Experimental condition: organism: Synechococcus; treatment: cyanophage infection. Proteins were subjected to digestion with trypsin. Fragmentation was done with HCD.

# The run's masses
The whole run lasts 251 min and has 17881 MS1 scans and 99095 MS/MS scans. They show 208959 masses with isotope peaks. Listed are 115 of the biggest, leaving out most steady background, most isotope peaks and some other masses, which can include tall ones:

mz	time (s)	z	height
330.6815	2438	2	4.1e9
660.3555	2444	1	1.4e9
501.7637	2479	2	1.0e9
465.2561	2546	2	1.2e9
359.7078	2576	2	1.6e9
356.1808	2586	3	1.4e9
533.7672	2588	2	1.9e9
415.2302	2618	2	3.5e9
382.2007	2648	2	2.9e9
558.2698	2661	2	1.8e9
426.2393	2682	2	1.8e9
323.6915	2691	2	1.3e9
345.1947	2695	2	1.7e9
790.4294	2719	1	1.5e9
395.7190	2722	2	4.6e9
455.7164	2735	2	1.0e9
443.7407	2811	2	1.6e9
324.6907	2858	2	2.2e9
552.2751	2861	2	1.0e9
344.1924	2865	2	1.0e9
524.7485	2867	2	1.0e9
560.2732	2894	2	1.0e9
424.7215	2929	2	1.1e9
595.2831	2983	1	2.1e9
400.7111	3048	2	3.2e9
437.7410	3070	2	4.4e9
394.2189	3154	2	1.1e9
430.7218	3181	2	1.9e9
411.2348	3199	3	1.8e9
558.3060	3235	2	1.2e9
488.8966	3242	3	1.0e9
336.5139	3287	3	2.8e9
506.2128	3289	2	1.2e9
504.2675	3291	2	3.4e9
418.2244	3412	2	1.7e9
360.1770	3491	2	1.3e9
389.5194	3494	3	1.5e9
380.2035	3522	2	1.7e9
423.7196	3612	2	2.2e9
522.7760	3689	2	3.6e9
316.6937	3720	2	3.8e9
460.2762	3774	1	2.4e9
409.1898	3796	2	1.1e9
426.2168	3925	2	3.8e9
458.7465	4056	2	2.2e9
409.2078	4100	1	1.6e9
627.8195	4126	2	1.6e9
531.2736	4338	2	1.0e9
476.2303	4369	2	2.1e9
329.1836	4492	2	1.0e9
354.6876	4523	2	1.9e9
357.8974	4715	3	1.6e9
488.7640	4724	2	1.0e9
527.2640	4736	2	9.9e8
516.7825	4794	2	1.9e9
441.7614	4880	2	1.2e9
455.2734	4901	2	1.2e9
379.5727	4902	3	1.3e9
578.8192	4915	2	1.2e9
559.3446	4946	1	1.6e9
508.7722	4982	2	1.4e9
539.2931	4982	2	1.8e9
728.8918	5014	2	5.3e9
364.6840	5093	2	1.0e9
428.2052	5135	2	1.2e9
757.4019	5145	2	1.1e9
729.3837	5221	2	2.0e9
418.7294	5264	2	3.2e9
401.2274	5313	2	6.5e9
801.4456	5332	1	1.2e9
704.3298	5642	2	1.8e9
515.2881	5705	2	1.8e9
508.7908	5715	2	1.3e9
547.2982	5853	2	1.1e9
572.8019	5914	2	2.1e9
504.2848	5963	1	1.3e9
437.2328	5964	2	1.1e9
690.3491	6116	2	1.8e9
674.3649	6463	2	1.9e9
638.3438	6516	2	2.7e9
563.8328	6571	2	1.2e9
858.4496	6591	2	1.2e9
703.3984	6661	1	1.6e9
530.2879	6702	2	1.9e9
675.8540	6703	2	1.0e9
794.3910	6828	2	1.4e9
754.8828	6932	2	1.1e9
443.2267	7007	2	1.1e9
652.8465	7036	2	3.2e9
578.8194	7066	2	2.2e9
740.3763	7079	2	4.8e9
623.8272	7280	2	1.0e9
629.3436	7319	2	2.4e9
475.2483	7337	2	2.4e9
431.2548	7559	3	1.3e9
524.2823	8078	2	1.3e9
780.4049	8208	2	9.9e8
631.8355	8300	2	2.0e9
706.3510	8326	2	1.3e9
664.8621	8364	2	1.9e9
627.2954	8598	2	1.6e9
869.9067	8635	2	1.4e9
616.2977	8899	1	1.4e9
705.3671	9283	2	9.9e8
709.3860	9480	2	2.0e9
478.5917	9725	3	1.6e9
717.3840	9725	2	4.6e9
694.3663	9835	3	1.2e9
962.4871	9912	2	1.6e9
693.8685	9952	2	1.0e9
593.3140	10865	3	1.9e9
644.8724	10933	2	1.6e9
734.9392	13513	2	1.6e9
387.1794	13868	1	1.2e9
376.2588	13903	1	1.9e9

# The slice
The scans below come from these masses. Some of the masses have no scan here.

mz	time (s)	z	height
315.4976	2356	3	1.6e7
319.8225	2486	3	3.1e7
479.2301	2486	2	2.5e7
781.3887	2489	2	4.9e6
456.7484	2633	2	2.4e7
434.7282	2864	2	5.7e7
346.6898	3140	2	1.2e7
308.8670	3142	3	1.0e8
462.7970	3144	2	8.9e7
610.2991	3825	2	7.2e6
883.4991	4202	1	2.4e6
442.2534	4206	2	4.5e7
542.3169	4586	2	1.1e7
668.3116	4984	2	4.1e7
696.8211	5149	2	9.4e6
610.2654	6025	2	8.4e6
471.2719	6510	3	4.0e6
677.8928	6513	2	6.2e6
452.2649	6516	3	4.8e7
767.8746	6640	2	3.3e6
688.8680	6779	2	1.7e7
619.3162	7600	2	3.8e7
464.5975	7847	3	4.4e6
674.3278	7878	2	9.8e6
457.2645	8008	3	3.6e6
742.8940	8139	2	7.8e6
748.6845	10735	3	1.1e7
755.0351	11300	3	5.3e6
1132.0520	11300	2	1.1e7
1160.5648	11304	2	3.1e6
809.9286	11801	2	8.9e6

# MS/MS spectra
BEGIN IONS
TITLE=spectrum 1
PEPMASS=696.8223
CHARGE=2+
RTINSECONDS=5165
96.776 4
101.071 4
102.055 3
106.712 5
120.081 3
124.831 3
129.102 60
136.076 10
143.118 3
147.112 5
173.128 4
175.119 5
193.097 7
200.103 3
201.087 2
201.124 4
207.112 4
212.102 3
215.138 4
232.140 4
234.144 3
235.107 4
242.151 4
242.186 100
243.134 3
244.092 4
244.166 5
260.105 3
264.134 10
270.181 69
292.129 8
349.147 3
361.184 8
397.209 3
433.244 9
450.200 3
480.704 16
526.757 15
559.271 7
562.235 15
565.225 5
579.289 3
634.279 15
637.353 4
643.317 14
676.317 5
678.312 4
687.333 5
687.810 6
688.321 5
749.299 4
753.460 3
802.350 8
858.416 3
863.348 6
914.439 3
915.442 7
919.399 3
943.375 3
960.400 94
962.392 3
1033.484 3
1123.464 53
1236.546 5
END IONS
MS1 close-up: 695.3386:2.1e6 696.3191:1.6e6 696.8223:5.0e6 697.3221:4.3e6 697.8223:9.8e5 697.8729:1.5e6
Call: (cam)-VLYPNDGTDEGR - 80%
Ion assignments: [(102.055, "imm(E)"), (129.102, "a1"), (136.076, "imm(Y)"), (175.119, "y1"), (212.102, "int PN"), (232.140, "y2"), (242.186, "a2"), (270.181, "b2"), (361.184, "y3"), (433.244, "b3"), (480.704, "y9^2"), (562.235, "y10^2"), (634.279, "y6"), (749.299, "y7"), (863.348, "y8"), (943.375, "y9-17"), (960.400, "y9"), (1123.464, "y10"), (1236.546, "y11")]

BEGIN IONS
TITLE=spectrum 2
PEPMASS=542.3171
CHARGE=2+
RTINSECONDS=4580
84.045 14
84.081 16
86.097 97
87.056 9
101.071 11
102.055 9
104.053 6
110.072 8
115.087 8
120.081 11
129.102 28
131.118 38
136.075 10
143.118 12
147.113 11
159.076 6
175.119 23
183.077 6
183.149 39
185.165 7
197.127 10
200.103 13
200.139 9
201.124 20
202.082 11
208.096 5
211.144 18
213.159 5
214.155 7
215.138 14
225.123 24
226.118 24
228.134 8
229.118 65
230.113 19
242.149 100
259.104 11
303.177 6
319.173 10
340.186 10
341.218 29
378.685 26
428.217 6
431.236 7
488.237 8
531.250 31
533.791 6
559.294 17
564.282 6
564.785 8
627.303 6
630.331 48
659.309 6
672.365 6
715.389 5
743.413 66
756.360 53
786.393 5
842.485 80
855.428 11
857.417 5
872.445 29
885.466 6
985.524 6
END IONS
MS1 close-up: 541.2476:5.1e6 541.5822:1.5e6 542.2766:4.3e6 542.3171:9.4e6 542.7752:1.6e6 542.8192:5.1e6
Call: LQVIAQQQR - 99%
Ion assignments: [(84.045, "imm(Q-17)"), (86.097, "imm(L/I)"), (101.071, "imm(Q)"), (175.119, "y1"), (185.165, "int VI-28"), (200.103, "int AQ"), (200.139, "int QV-28"), (213.159, "int VI"), (214.155, "a2"), (225.123, "b2-17"), (228.134, "int QV"), (242.149, "b2"), (303.177, "y2"), (341.218, "b3"), (431.236, "y3"), (559.294, "y4"), (630.331, "y5"), (743.413, "y6"), (842.485, "y7")]

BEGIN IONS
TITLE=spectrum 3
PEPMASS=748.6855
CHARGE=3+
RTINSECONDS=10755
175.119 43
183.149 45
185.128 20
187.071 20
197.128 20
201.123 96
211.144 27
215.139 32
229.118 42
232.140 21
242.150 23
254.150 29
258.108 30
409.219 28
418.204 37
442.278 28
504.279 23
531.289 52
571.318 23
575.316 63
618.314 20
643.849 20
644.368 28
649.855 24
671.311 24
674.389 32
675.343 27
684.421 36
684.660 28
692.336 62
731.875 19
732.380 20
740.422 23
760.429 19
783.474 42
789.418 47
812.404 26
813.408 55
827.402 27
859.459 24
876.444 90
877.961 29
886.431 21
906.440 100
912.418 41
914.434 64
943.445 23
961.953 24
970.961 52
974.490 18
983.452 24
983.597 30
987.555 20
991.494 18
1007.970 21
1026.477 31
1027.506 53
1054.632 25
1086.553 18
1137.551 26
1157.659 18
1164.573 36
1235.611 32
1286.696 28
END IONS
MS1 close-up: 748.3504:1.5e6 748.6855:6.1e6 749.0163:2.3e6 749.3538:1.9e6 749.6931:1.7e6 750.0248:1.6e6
Call: DLEDFGDVSKYDSQIIGEGR picked at isotope +1 - 99%
Ion assignments: [(175.119, "y1"), (201.123, "a2"), (229.118, "b2"), (232.140, "y2"), (418.204, "y4"), (531.289, "y5"), (644.368, "y6"), (812.404, "y15^2"), (859.459, "y8"), (943.445, "y17^2"), (974.490, "y9"), (1007.970, "y18^2"), (1137.551, "y10")]

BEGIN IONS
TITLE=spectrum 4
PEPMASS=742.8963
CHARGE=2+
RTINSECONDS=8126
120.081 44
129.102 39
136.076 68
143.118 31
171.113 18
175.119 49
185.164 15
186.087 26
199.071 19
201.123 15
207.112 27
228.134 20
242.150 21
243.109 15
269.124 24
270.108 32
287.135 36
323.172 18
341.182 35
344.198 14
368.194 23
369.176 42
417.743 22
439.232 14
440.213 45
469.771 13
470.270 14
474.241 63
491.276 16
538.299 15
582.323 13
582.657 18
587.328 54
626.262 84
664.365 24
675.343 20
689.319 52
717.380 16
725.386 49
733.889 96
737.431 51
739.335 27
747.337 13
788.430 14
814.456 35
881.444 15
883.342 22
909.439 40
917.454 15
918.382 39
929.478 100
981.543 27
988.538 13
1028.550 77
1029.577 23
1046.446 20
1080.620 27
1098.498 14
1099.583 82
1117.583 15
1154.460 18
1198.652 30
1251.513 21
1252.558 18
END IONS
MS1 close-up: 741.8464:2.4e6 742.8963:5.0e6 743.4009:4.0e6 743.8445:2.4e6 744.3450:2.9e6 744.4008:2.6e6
Call: QGTVAVDNILGQNR - 99%
Ion assignments: [(143.118, "int VA-28"), (171.113, "int VA"), (175.119, "y1"), (186.087, "b2"), (201.123, "int TV"), (228.134, "int NI"), (243.109, "int QN"), (269.124, "b3-18"), (270.108, "b3-17"), (287.135, "b3"), (368.194, "b4-18"), (369.176, "b4-17"), (439.232, "b5-18"), (440.213, "b5-17"), (474.241, "y4"), (538.299, "b6-18"), (587.328, "y5"), (733.889, "precursor-18^2"), (814.456, "y7"), (929.478, "y8"), (1028.550, "y9"), (1099.583, "y10"), (1198.652, "y11")]

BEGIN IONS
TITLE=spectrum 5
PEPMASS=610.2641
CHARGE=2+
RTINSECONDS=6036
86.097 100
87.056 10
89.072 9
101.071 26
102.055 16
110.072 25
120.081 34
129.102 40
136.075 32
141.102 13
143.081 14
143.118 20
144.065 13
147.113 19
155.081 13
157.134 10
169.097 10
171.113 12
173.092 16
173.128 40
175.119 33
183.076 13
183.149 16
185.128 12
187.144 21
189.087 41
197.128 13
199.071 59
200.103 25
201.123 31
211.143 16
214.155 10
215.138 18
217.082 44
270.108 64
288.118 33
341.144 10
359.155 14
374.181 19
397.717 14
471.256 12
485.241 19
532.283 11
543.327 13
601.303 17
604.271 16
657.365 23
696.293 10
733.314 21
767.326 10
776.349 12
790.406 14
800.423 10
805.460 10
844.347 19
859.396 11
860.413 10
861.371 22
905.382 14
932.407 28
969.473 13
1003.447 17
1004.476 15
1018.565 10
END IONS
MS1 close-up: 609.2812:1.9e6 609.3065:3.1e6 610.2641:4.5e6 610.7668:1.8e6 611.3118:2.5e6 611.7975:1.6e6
Call: DTAAQETEHAF - 99%
Ion assignments: [(101.071, "imm(Q)"), (102.055, "imm(E)"), (110.072, "imm(H)"), (120.081, "imm(F)"), (189.087, "a2"), (199.071, "b2-18"), (217.082, "b2"), (270.108, "b3-18"), (288.118, "b3"), (341.144, "b4-18"), (359.155, "b4"), (374.181, "y3"), (604.271, "y5"), (733.314, "y6"), (844.347, "y7-17"), (861.371, "y7"), (932.407, "y8"), (1003.447, "y9")]

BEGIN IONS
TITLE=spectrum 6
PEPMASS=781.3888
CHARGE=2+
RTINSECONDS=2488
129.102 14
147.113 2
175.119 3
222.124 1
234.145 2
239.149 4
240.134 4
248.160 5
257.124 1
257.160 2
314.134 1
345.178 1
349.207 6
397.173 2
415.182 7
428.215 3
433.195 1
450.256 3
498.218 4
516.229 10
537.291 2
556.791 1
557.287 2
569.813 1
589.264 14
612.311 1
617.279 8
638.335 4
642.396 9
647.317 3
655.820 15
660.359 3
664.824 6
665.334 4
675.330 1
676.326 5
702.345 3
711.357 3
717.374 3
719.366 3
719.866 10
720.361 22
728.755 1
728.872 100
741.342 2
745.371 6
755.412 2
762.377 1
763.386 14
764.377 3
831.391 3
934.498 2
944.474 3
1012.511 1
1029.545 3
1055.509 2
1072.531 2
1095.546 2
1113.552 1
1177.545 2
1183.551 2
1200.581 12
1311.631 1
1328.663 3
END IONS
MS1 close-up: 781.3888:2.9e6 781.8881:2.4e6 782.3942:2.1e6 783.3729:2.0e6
Call: KQGAQLEQEM(cam)QSK - 70%
Ion assignments: [(129.102, "y1-18"), (147.113, "y1"), (234.145, "y2"), (239.149, "b2-18"), (240.134, "b2-17"), (257.160, "b2"), (345.178, "y3-17"), (655.820, "b11-18^2"), (664.824, "b11^2"), (755.412, "b7"), (1012.511, "b9"), (1177.545, "y9"), (1183.551, "b10-17"), (1200.581, "b10")]

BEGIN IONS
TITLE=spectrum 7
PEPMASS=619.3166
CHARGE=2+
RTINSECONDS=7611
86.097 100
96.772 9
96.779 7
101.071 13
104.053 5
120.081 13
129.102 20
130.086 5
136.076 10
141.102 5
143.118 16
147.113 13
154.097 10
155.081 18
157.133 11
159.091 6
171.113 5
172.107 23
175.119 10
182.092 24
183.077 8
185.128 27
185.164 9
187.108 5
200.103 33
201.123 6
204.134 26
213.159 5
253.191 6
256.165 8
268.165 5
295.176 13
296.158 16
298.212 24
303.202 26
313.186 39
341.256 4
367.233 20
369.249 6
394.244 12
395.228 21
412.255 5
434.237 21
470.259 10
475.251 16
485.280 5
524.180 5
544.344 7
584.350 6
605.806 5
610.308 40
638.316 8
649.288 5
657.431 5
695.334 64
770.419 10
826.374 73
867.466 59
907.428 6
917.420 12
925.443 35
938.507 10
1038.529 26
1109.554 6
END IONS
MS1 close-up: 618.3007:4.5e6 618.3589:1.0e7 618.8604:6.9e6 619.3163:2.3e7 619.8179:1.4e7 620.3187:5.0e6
Call: QALVMGYGDVGK - 99%
Ion assignments: [(86.097, "imm(L/I)"), (101.071, "a1"), (104.053, "imm(M)"), (129.102, "y1-18"), (130.086, "y1-17"), (136.076, "imm(Y)"), (147.113, "y1"), (157.133, "int AL-28"), (172.107, "a2"), (182.092, "b2-18"), (183.077, "b2-17"), (185.128, "int AL"), (185.164, "int LV-28"), (187.108, "y2-17"), (200.103, "b2"), (204.134, "y2"), (213.159, "int LV"), (295.176, "b3-18"), (296.158, "b3-17"), (303.202, "y3"), (313.186, "b3"), (394.244, "b4-18"), (395.228, "b4-17"), (412.255, "b4"), (475.251, "y5"), (610.308, "precursor-18^2"), (638.316, "y6"), (695.334, "y7"), (826.374, "y8"), (907.428, "y9-18"), (917.420, "b9-18"), (925.443, "y9"), (1038.529, "y10"), (1109.554, "y11")]

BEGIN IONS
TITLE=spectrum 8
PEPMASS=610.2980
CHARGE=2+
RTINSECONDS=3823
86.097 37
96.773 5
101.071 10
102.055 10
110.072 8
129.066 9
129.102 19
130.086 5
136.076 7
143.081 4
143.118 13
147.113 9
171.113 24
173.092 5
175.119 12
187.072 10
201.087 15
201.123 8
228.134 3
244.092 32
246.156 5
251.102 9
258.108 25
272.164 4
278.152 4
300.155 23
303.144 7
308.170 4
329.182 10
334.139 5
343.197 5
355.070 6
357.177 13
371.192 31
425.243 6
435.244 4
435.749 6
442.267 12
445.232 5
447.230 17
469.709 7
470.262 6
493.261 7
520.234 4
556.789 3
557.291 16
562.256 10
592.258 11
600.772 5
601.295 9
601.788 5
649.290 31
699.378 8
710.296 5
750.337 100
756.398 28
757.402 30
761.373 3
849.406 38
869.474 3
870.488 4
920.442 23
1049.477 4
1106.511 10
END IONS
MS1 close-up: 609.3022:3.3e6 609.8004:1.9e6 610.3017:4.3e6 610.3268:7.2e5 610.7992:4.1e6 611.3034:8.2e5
Call: LGEAVTSDSANR - 99%
Ion assignments: [(86.097, "imm(L/I)"), (102.055, "imm(E)"), (143.118, "a2"), (171.113, "b2"), (173.092, "int EA-28"), (175.119, "y1"), (187.072, "int GE"), (201.087, "int EA"), (201.123, "int VT"), (258.108, "int GEA"), (300.155, "b3"), (343.197, "a4"), (357.177, "int GEAV"), (371.192, "b4"), (442.267, "a5"), (447.230, "y4"), (470.262, "b5"), (562.256, "y5"), (601.295, "precursor-18^2"), (601.788, "precursor-17^2"), (649.290, "y6"), (750.337, "y7"), (849.406, "y8"), (920.442, "y9"), (1049.477, "y10"), (1106.511, "y11")]

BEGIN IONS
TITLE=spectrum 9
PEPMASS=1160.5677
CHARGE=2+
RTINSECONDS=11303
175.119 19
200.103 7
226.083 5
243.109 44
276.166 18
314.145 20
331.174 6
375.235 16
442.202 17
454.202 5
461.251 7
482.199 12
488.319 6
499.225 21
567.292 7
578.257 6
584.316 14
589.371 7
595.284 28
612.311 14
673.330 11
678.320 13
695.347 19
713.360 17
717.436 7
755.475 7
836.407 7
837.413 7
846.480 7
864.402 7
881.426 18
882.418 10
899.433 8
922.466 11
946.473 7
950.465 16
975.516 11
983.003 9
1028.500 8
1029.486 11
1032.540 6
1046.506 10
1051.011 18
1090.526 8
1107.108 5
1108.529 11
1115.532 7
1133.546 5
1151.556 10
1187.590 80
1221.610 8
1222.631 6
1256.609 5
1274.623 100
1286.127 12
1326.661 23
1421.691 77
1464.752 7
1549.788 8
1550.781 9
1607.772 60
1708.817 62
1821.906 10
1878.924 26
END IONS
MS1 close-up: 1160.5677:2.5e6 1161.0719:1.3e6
Call: none found

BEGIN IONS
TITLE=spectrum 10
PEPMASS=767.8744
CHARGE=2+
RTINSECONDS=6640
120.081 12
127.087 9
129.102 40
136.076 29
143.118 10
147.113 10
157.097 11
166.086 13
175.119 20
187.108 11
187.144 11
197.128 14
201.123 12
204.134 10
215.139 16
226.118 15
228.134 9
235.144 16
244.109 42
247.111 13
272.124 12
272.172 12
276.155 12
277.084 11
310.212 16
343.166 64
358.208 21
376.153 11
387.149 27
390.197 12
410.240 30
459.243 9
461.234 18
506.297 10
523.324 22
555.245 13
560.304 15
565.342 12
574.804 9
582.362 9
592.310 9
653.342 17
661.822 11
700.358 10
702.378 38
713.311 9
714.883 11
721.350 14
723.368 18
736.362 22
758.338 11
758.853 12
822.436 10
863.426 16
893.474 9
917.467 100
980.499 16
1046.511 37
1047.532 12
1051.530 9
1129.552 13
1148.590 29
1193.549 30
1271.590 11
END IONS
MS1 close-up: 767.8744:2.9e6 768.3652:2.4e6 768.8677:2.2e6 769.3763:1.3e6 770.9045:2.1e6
Call: VGDDPASAVYVANKE - 99%
Ion assignments: [(129.102, "a2"), (136.076, "imm(Y)"), (157.097, "b2"), (272.124, "b3"), (276.155, "y2"), (387.149, "b4"), (390.197, "y3"), (461.234, "y4"), (555.245, "b6"), (560.304, "y5"), (574.804, "y11^2"), (713.311, "b8"), (723.368, "y6"), (822.436, "y7"), (893.474, "y8"), (980.499, "y9"), (1051.530, "y10"), (1148.590, "y11")]

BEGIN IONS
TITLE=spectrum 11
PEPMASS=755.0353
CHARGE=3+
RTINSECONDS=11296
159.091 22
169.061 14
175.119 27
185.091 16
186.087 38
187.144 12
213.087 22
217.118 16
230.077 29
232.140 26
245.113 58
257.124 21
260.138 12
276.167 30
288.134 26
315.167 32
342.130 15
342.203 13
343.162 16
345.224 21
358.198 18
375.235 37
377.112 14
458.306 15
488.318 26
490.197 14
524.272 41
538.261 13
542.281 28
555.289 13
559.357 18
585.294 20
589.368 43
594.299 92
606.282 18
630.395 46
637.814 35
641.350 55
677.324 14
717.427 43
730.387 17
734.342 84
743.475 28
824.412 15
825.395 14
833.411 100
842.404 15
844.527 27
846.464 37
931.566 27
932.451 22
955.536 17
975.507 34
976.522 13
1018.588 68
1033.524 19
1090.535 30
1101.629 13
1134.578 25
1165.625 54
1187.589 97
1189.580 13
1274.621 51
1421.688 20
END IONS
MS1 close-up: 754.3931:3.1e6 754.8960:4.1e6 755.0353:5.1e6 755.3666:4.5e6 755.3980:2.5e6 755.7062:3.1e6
Call: GQAQGLTWFSPDEEQTLVTR - 99%
Ion assignments: [(159.091, "imm(W)"), (169.061, "b2-17"), (175.119, "y1"), (185.091, "int SP"), (186.087, "b2"), (213.087, "int PD"), (257.124, "b3"), (260.138, "int TW-28"), (276.167, "y2"), (288.134, "int TW"), (342.130, "int PDE"), (375.235, "y3"), (488.318, "y4"), (538.261, "b6-17"), (555.289, "b6"), (585.294, "y10-18^2"), (589.368, "y5"), (594.299, "y10^2"), (637.814, "y11^2"), (717.427, "y6"), (824.412, "b8-18"), (825.395, "b8-17"), (846.464, "y7"), (975.507, "y8"), (1090.535, "y9"), (1187.589, "y10"), (1274.621, "y11"), (1421.688, "y12")]

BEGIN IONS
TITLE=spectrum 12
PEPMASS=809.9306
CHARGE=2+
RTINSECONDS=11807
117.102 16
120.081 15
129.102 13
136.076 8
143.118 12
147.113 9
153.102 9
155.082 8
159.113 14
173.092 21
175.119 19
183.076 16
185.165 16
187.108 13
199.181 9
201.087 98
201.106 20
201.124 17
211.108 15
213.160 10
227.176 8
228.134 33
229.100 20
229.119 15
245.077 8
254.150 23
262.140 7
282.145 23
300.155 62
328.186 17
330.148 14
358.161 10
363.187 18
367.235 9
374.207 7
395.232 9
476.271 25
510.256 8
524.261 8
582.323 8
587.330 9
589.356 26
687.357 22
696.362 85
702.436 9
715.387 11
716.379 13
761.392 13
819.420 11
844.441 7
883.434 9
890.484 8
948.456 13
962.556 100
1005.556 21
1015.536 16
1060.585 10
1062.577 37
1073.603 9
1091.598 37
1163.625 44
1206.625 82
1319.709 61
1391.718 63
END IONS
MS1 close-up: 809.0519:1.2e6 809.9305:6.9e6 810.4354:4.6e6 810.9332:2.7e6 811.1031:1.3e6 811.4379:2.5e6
Call: EAVLDEPYILLTDK - 99%
Ion assignments: [(129.102, "y1-18"), (136.076, "imm(Y)"), (147.113, "y1"), (173.092, "a2"), (183.076, "b2-18"), (185.165, "int VL-28"), (199.181, "int IL-28"), (201.087, "b2"), (201.124, "int LD-28"), (213.160, "int VL"), (227.176, "int IL"), (229.119, "int LD"), (245.077, "int DE"), (262.140, "y2"), (282.145, "b3-18"), (300.155, "b3"), (328.186, "int VLD"), (358.161, "int LDE"), (363.187, "y3"), (374.207, "int PYI"), (395.232, "b4-18"), (476.271, "y4"), (510.256, "b5-18"), (589.356, "y5"), (702.436, "y6"), (962.556, "y8"), (1091.598, "y9"), (1206.625, "y10"), (1319.709, "y11")]

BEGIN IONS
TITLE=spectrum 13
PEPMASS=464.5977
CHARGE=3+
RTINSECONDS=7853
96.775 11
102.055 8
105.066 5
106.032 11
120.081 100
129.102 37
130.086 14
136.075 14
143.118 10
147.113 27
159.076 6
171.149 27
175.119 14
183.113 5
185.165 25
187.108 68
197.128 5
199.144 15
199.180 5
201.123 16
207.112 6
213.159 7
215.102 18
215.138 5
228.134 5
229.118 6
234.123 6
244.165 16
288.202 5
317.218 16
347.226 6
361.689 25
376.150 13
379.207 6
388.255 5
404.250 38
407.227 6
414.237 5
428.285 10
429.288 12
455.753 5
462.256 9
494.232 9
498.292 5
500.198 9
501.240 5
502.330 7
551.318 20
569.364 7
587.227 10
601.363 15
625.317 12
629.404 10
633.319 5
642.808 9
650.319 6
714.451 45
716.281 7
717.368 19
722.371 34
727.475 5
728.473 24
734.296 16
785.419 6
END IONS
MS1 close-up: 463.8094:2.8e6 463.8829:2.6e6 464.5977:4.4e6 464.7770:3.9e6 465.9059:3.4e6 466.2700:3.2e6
Call: VKVELTPYDLSK - 95%
Ion assignments: [(102.055, "imm(E)"), (129.102, "y1-18"), (130.086, "y1-17"), (136.075, "imm(Y)"), (147.113, "y1"), (347.226, "y3"), (361.689, "y6^2"), (462.256, "y4"), (569.364, "b5"), (625.317, "y5"), (722.371, "y6")]

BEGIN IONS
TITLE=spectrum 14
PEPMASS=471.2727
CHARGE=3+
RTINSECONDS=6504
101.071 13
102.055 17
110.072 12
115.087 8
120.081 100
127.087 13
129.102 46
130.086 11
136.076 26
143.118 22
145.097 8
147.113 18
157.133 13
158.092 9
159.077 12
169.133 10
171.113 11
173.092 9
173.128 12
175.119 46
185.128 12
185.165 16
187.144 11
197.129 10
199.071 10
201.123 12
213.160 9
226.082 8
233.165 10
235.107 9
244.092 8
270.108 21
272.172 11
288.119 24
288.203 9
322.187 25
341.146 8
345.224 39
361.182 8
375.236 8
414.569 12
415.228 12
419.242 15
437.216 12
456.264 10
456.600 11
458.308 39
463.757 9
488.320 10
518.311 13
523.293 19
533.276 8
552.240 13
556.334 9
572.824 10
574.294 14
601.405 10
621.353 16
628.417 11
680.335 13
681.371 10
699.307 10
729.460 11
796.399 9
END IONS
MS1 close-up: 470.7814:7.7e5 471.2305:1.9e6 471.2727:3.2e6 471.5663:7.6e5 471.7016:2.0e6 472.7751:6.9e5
Call: DK(cam)RPETGLLGLR - 30%; or (cam)-DKRPETGLLGLR - 30%; or D(cam)KRPETGLLGLR - 10%
Ion assignments for the leading candidate: [(102.055, "imm(E)"), (158.092, "y1-17"), (175.119, "y1"), (288.203, "y2"), (345.224, "y3"), (458.308, "y4"), (556.334, "y10^2"), (628.417, "y6"), (729.460, "y7")]

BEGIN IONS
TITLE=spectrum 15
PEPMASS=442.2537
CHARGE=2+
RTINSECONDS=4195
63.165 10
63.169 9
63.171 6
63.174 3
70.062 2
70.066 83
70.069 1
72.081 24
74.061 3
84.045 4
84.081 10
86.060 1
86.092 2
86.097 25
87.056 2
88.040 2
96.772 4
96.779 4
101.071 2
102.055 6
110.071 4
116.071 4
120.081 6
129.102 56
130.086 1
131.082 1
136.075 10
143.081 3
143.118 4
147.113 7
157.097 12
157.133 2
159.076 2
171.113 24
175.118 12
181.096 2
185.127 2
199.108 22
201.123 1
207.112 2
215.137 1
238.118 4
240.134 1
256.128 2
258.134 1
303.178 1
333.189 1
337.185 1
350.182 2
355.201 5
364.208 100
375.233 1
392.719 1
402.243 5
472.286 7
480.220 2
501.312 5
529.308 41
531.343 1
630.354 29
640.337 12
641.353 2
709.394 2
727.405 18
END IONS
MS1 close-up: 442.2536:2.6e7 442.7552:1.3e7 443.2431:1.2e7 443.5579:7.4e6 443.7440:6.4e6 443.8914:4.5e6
Call: GVPTGPTVR - 99%
Ion assignments: [(70.066, "imm(P)"), (72.081, "imm(V)"), (74.061, "imm(T)"), (129.102, "a2"), (131.082, "int TG-28"), (157.097, "b2"), (159.076, "int TG"), (171.113, "int PT-28"), (175.118, "y1"), (181.096, "int PT-18"), (199.108, "int PT"), (201.123, "int TV"), (238.118, "int PTG-18"), (256.128, "int PTG"), (337.185, "b4-18"), (355.201, "b4"), (364.208, "y7^2"), (375.233, "y3"), (472.286, "y4"), (529.308, "y5"), (630.354, "y6"), (727.405, "y7")]

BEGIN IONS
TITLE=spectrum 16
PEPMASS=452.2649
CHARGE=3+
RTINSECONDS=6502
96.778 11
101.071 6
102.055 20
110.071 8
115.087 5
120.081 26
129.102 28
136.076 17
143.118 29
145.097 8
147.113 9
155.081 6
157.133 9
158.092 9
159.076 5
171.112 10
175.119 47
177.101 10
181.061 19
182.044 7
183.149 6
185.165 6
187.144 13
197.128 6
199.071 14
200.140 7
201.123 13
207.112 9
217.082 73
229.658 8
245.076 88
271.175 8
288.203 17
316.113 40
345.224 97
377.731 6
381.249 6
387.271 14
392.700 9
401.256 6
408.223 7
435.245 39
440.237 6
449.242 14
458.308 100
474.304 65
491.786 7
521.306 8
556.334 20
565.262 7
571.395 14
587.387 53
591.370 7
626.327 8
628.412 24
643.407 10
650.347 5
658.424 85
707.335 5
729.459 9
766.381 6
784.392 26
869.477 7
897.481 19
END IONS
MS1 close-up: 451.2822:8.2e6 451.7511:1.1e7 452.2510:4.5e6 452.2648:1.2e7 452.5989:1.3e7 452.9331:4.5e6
Call: DKRPETGLLGLR - 99%
Ion assignments: [(102.055, "imm(E)"), (158.092, "y1-17"), (175.119, "y1"), (229.658, "y4^2"), (271.175, "y2-17"), (288.203, "y2"), (345.224, "y3"), (392.700, "b7^2"), (440.237, "b8-18^2"), (449.242, "b8^2"), (458.308, "y4"), (556.334, "y10^2"), (571.395, "y5"), (626.327, "b5"), (628.412, "y6"), (729.459, "y7"), (766.381, "b7-18"), (784.392, "b7"), (869.477, "a8"), (897.481, "b8")]

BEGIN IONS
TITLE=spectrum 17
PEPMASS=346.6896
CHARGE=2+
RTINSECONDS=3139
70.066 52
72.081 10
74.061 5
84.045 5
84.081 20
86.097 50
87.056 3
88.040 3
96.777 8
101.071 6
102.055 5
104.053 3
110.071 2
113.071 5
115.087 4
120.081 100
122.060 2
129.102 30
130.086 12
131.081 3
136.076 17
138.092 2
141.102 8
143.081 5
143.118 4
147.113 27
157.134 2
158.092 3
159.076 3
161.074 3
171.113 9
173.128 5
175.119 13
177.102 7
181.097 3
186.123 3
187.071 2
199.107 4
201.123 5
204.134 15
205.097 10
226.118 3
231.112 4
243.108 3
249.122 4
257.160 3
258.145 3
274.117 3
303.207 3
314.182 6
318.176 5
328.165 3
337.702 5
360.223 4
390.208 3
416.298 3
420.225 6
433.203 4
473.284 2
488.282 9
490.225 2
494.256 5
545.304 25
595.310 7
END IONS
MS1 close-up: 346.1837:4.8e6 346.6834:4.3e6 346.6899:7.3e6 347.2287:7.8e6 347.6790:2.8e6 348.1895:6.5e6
Call: FGGAGVGK - 99%
Ion assignments: [(72.081, "imm(V)"), (84.081, "imm(K-17)"), (120.081, "imm(F)"), (129.102, "y1-18"), (130.086, "y1-17"), (147.113, "y1"), (177.102, "a2"), (186.123, "y2-18"), (204.134, "y2"), (205.097, "b2"), (243.108, "int GGAG"), (360.223, "y4"), (488.282, "y6"), (545.304, "y7")]

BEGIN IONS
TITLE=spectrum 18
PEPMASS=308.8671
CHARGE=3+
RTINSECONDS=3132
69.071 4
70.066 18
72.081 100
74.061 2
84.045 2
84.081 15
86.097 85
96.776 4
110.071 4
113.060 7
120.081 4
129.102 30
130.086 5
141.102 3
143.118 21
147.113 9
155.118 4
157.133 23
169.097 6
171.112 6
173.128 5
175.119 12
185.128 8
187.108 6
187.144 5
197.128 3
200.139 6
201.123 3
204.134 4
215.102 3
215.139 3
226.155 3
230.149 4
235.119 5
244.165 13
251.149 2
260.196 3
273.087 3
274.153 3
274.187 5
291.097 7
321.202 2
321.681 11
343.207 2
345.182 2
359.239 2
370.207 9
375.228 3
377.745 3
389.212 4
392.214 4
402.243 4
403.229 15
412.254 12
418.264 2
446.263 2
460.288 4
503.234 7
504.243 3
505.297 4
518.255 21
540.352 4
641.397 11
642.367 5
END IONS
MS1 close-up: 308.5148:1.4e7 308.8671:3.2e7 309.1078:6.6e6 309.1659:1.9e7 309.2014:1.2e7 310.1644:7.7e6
Call: VALTKPAPK - 90%
Ion assignments: [(70.066, "imm(P)"), (72.081, "imm(V)"), (74.061, "y1^2"), (84.081, "imm(K-17)"), (86.097, "imm(L/I)"), (129.102, "y1-18"), (130.086, "y1-17"), (141.102, "int PA-28"), (143.118, "a2"), (147.113, "y1"), (157.133, "int AL-28"), (169.097, "int PA"), (171.112, "b2"), (185.128, "int AL"), (187.144, "int LT-28"), (197.128, "int LT-18"), (215.139, "int LT"), (226.155, "y2-18"), (230.149, "int TK"), (244.165, "y2"), (321.202, "y6^2"), (377.745, "y7^2"), (412.254, "y4"), (540.352, "y5"), (641.397, "y6")]

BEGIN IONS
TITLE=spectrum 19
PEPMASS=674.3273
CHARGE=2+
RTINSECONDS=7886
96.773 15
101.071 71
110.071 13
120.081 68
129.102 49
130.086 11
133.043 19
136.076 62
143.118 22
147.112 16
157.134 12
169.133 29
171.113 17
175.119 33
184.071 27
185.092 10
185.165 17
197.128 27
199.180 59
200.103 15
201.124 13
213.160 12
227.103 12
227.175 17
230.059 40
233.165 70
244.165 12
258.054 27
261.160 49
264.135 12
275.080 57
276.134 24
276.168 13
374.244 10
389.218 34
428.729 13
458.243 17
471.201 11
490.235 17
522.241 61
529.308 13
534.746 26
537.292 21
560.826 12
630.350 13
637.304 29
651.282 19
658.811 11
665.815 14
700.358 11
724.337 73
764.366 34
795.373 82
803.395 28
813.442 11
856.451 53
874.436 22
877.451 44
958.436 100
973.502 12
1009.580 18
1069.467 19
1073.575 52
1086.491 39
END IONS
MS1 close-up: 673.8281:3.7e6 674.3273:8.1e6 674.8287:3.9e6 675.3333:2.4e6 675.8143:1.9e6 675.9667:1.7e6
Call: C(cam)NPVLLEPMM(ox)K - 65%; or C(cam)NPVLLEPM(ox)MK - 35%
Ion assignments for the leading candidate: [(129.102, "y1-18"), (130.086, "y1-17"), (133.043, "a1"), (147.112, "y1"), (258.054, "b2-17"), (275.080, "b2"), (458.243, "y4-64"), (471.201, "b4"), (522.241, "y4"), (537.292, "y9^2"), (651.282, "y5"), (665.815, "precursor-17^2"), (764.366, "y6"), (877.451, "y7"), (1009.580, "y9-64"), (1073.575, "y9")]

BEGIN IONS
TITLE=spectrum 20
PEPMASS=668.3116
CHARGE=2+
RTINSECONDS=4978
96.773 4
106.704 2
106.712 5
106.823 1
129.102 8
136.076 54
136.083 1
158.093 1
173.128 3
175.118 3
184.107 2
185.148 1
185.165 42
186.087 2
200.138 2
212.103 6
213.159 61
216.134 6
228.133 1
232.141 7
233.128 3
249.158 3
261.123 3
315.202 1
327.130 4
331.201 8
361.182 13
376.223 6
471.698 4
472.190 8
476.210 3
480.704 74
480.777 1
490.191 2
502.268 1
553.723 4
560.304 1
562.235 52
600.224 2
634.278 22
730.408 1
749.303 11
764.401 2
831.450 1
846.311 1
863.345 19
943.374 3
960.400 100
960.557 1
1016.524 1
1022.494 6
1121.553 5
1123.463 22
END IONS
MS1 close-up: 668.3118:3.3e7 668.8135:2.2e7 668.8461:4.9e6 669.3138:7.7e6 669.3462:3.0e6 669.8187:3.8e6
Call: VLYPNDGTDEGR - 99%
Ion assignments: [(136.076, "imm(Y)"), (158.093, "y1-17"), (175.118, "y1"), (184.107, "int PN-28"), (185.165, "a2"), (212.103, "int PN"), (213.159, "b2"), (232.141, "y2"), (233.128, "int YP-28"), (261.123, "int YP"), (327.130, "int PND"), (361.182, "y3"), (376.223, "b3"), (471.698, "y9-18^2"), (472.190, "y9-17^2"), (476.210, "y4"), (480.704, "y9^2"), (490.191, "int YPND"), (553.723, "y10-17^2"), (562.235, "y10^2"), (600.224, "int PNDGTD"), (634.278, "y6"), (749.303, "y7"), (863.345, "y8"), (943.374, "y9-17"), (960.400, "y9"), (1123.463, "y10")]

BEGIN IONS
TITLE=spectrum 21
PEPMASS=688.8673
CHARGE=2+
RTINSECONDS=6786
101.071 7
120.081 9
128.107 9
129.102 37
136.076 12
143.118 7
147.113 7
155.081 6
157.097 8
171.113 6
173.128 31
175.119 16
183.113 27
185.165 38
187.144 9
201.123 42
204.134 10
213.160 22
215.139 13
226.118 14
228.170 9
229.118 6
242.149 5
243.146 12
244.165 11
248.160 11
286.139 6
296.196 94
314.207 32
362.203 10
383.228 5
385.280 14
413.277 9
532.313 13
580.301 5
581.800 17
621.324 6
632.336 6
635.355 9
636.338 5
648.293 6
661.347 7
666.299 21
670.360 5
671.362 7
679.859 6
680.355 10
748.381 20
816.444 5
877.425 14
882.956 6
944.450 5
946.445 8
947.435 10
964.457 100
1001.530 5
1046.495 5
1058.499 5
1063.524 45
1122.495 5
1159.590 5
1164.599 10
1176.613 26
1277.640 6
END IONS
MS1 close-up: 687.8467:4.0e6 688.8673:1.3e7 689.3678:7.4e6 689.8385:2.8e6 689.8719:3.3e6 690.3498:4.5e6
Call: VTLVSESEGLNKT - 99%
Ion assignments: [(143.118, "int GL-28"), (171.113, "int GL"), (173.128, "a2"), (183.113, "b2-18"), (185.165, "int LV-28"), (187.144, "int TL-28"), (201.123, "b2"), (213.160, "int LV"), (215.139, "int TL"), (243.146, "int NK"), (248.160, "y2"), (296.196, "b3-18"), (314.207, "b3"), (362.203, "y3"), (385.280, "a4"), (413.277, "b4"), (532.313, "y5"), (580.301, "y11-17^2"), (661.347, "y6"), (679.859, "precursor-18^2"), (680.355, "precursor-17^2"), (748.381, "y7"), (877.425, "y8"), (946.445, "y9-18"), (947.435, "y9-17"), (964.457, "y9"), (1046.495, "y10-17"), (1063.524, "y10"), (1159.590, "y11-17"), (1176.613, "y11")]

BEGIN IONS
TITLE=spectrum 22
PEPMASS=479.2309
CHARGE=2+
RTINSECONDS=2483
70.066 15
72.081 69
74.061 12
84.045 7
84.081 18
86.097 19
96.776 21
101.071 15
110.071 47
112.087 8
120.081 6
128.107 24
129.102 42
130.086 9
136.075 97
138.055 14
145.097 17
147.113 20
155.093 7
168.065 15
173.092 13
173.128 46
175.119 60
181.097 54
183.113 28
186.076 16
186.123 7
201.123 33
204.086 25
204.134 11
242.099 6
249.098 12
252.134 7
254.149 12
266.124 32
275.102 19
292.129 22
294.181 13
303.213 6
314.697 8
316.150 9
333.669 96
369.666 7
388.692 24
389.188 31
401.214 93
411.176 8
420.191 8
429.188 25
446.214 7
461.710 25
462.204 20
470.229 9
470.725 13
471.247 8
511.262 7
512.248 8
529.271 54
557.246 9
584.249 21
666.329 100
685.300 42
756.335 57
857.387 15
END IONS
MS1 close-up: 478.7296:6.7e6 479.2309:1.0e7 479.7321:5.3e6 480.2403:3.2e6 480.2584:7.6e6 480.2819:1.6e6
Call: YQHQPER - 98%
Ion assignments: [(70.066, "imm(P)"), (84.045, "imm(E-18)"), (101.071, "imm(Q)"), (110.071, "imm(H)"), (112.087, "imm(R-17)"), (136.075, "imm(Y)"), (175.119, "y1"), (266.124, "int QH"), (275.102, "b2-17"), (292.129, "b2"), (333.669, "y5^2"), (388.692, "y6-18^2"), (389.188, "y6-17^2"), (401.214, "y3"), (411.176, "b3-18"), (429.188, "b3"), (470.229, "precursor-18^2"), (511.262, "y4-18"), (512.248, "y4-17"), (529.271, "y4"), (557.246, "b4"), (666.329, "y5")]

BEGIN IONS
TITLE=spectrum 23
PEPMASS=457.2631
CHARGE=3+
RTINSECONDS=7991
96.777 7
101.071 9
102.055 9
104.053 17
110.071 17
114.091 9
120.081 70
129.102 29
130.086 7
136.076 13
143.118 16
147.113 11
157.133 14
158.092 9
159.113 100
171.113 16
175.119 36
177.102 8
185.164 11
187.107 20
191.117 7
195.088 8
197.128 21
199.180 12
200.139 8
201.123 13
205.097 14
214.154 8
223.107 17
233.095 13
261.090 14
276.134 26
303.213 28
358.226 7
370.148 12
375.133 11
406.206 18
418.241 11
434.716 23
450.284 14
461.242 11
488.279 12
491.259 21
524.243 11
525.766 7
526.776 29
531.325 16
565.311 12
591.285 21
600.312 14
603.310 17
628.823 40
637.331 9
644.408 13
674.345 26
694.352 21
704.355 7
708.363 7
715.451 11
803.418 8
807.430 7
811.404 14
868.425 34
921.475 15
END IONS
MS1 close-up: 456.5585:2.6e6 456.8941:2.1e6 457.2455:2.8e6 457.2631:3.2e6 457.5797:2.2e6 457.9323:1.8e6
Call: QLNADLAIIDKR - 99%
Ion assignments: [(101.071, "a1"), (158.092, "y1-17"), (175.119, "y1"), (214.154, "a2"), (303.213, "y2"), (358.226, "y6^2"), (418.241, "y3"), (524.243, "b5-18"), (531.325, "y4"), (637.331, "b6-18"), (644.408, "y5"), (708.363, "b7-18"), (715.451, "y6")]
Apparently also in the isolation window: IGFAIGHADVVDR, 3+, precursor 457.25. Ions: b2 171.113, y4 488.279, y5 603.310, y6 674.345, y7 811.404, y8 868.425

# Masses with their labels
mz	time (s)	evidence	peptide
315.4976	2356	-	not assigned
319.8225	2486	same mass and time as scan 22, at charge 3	YQHQPER
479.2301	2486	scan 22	YQHQPER
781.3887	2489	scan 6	KQGAQLEQEM(cam)QSK (uncertain)
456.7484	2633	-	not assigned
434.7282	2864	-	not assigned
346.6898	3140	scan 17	FGGAGVGK
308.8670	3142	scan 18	VALTKPAPK
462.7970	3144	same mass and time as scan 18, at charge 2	VALTKPAPK
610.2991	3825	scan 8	LGEAVTSDSANR
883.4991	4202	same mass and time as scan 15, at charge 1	GVPTGPTVR
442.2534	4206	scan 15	GVPTGPTVR
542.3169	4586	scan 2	LQVIAQQQR
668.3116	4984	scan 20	VLYPNDGTDEGR
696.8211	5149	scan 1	(cam)-VLYPNDGTDEGR (uncertain)
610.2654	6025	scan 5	DTAAQETEHAF
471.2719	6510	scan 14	DK(cam)RPETGLLGLR (only a guess)
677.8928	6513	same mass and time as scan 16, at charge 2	DKRPETGLLGLR
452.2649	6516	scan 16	DKRPETGLLGLR
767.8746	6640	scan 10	VGDDPASAVYVANKE
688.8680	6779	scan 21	VTLVSESEGLNKT
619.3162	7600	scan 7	QALVMGYGDVGK
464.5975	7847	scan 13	VKVELTPYDLSK
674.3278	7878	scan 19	C(cam)NPVLLEPMM(ox)K (site uncertain)
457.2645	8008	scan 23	QLNADLAIIDKR
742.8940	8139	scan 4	QGTVAVDNILGQNR
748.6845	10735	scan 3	DLEDFGDVSKYDSQIIGEGR picked at isotope +1
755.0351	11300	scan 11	GQAQGLTWFSPDEEQTLVTR
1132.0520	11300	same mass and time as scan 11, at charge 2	GQAQGLTWFSPDEEQTLVTR
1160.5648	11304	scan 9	not assigned
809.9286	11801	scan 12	EAVLDEPYILLTDK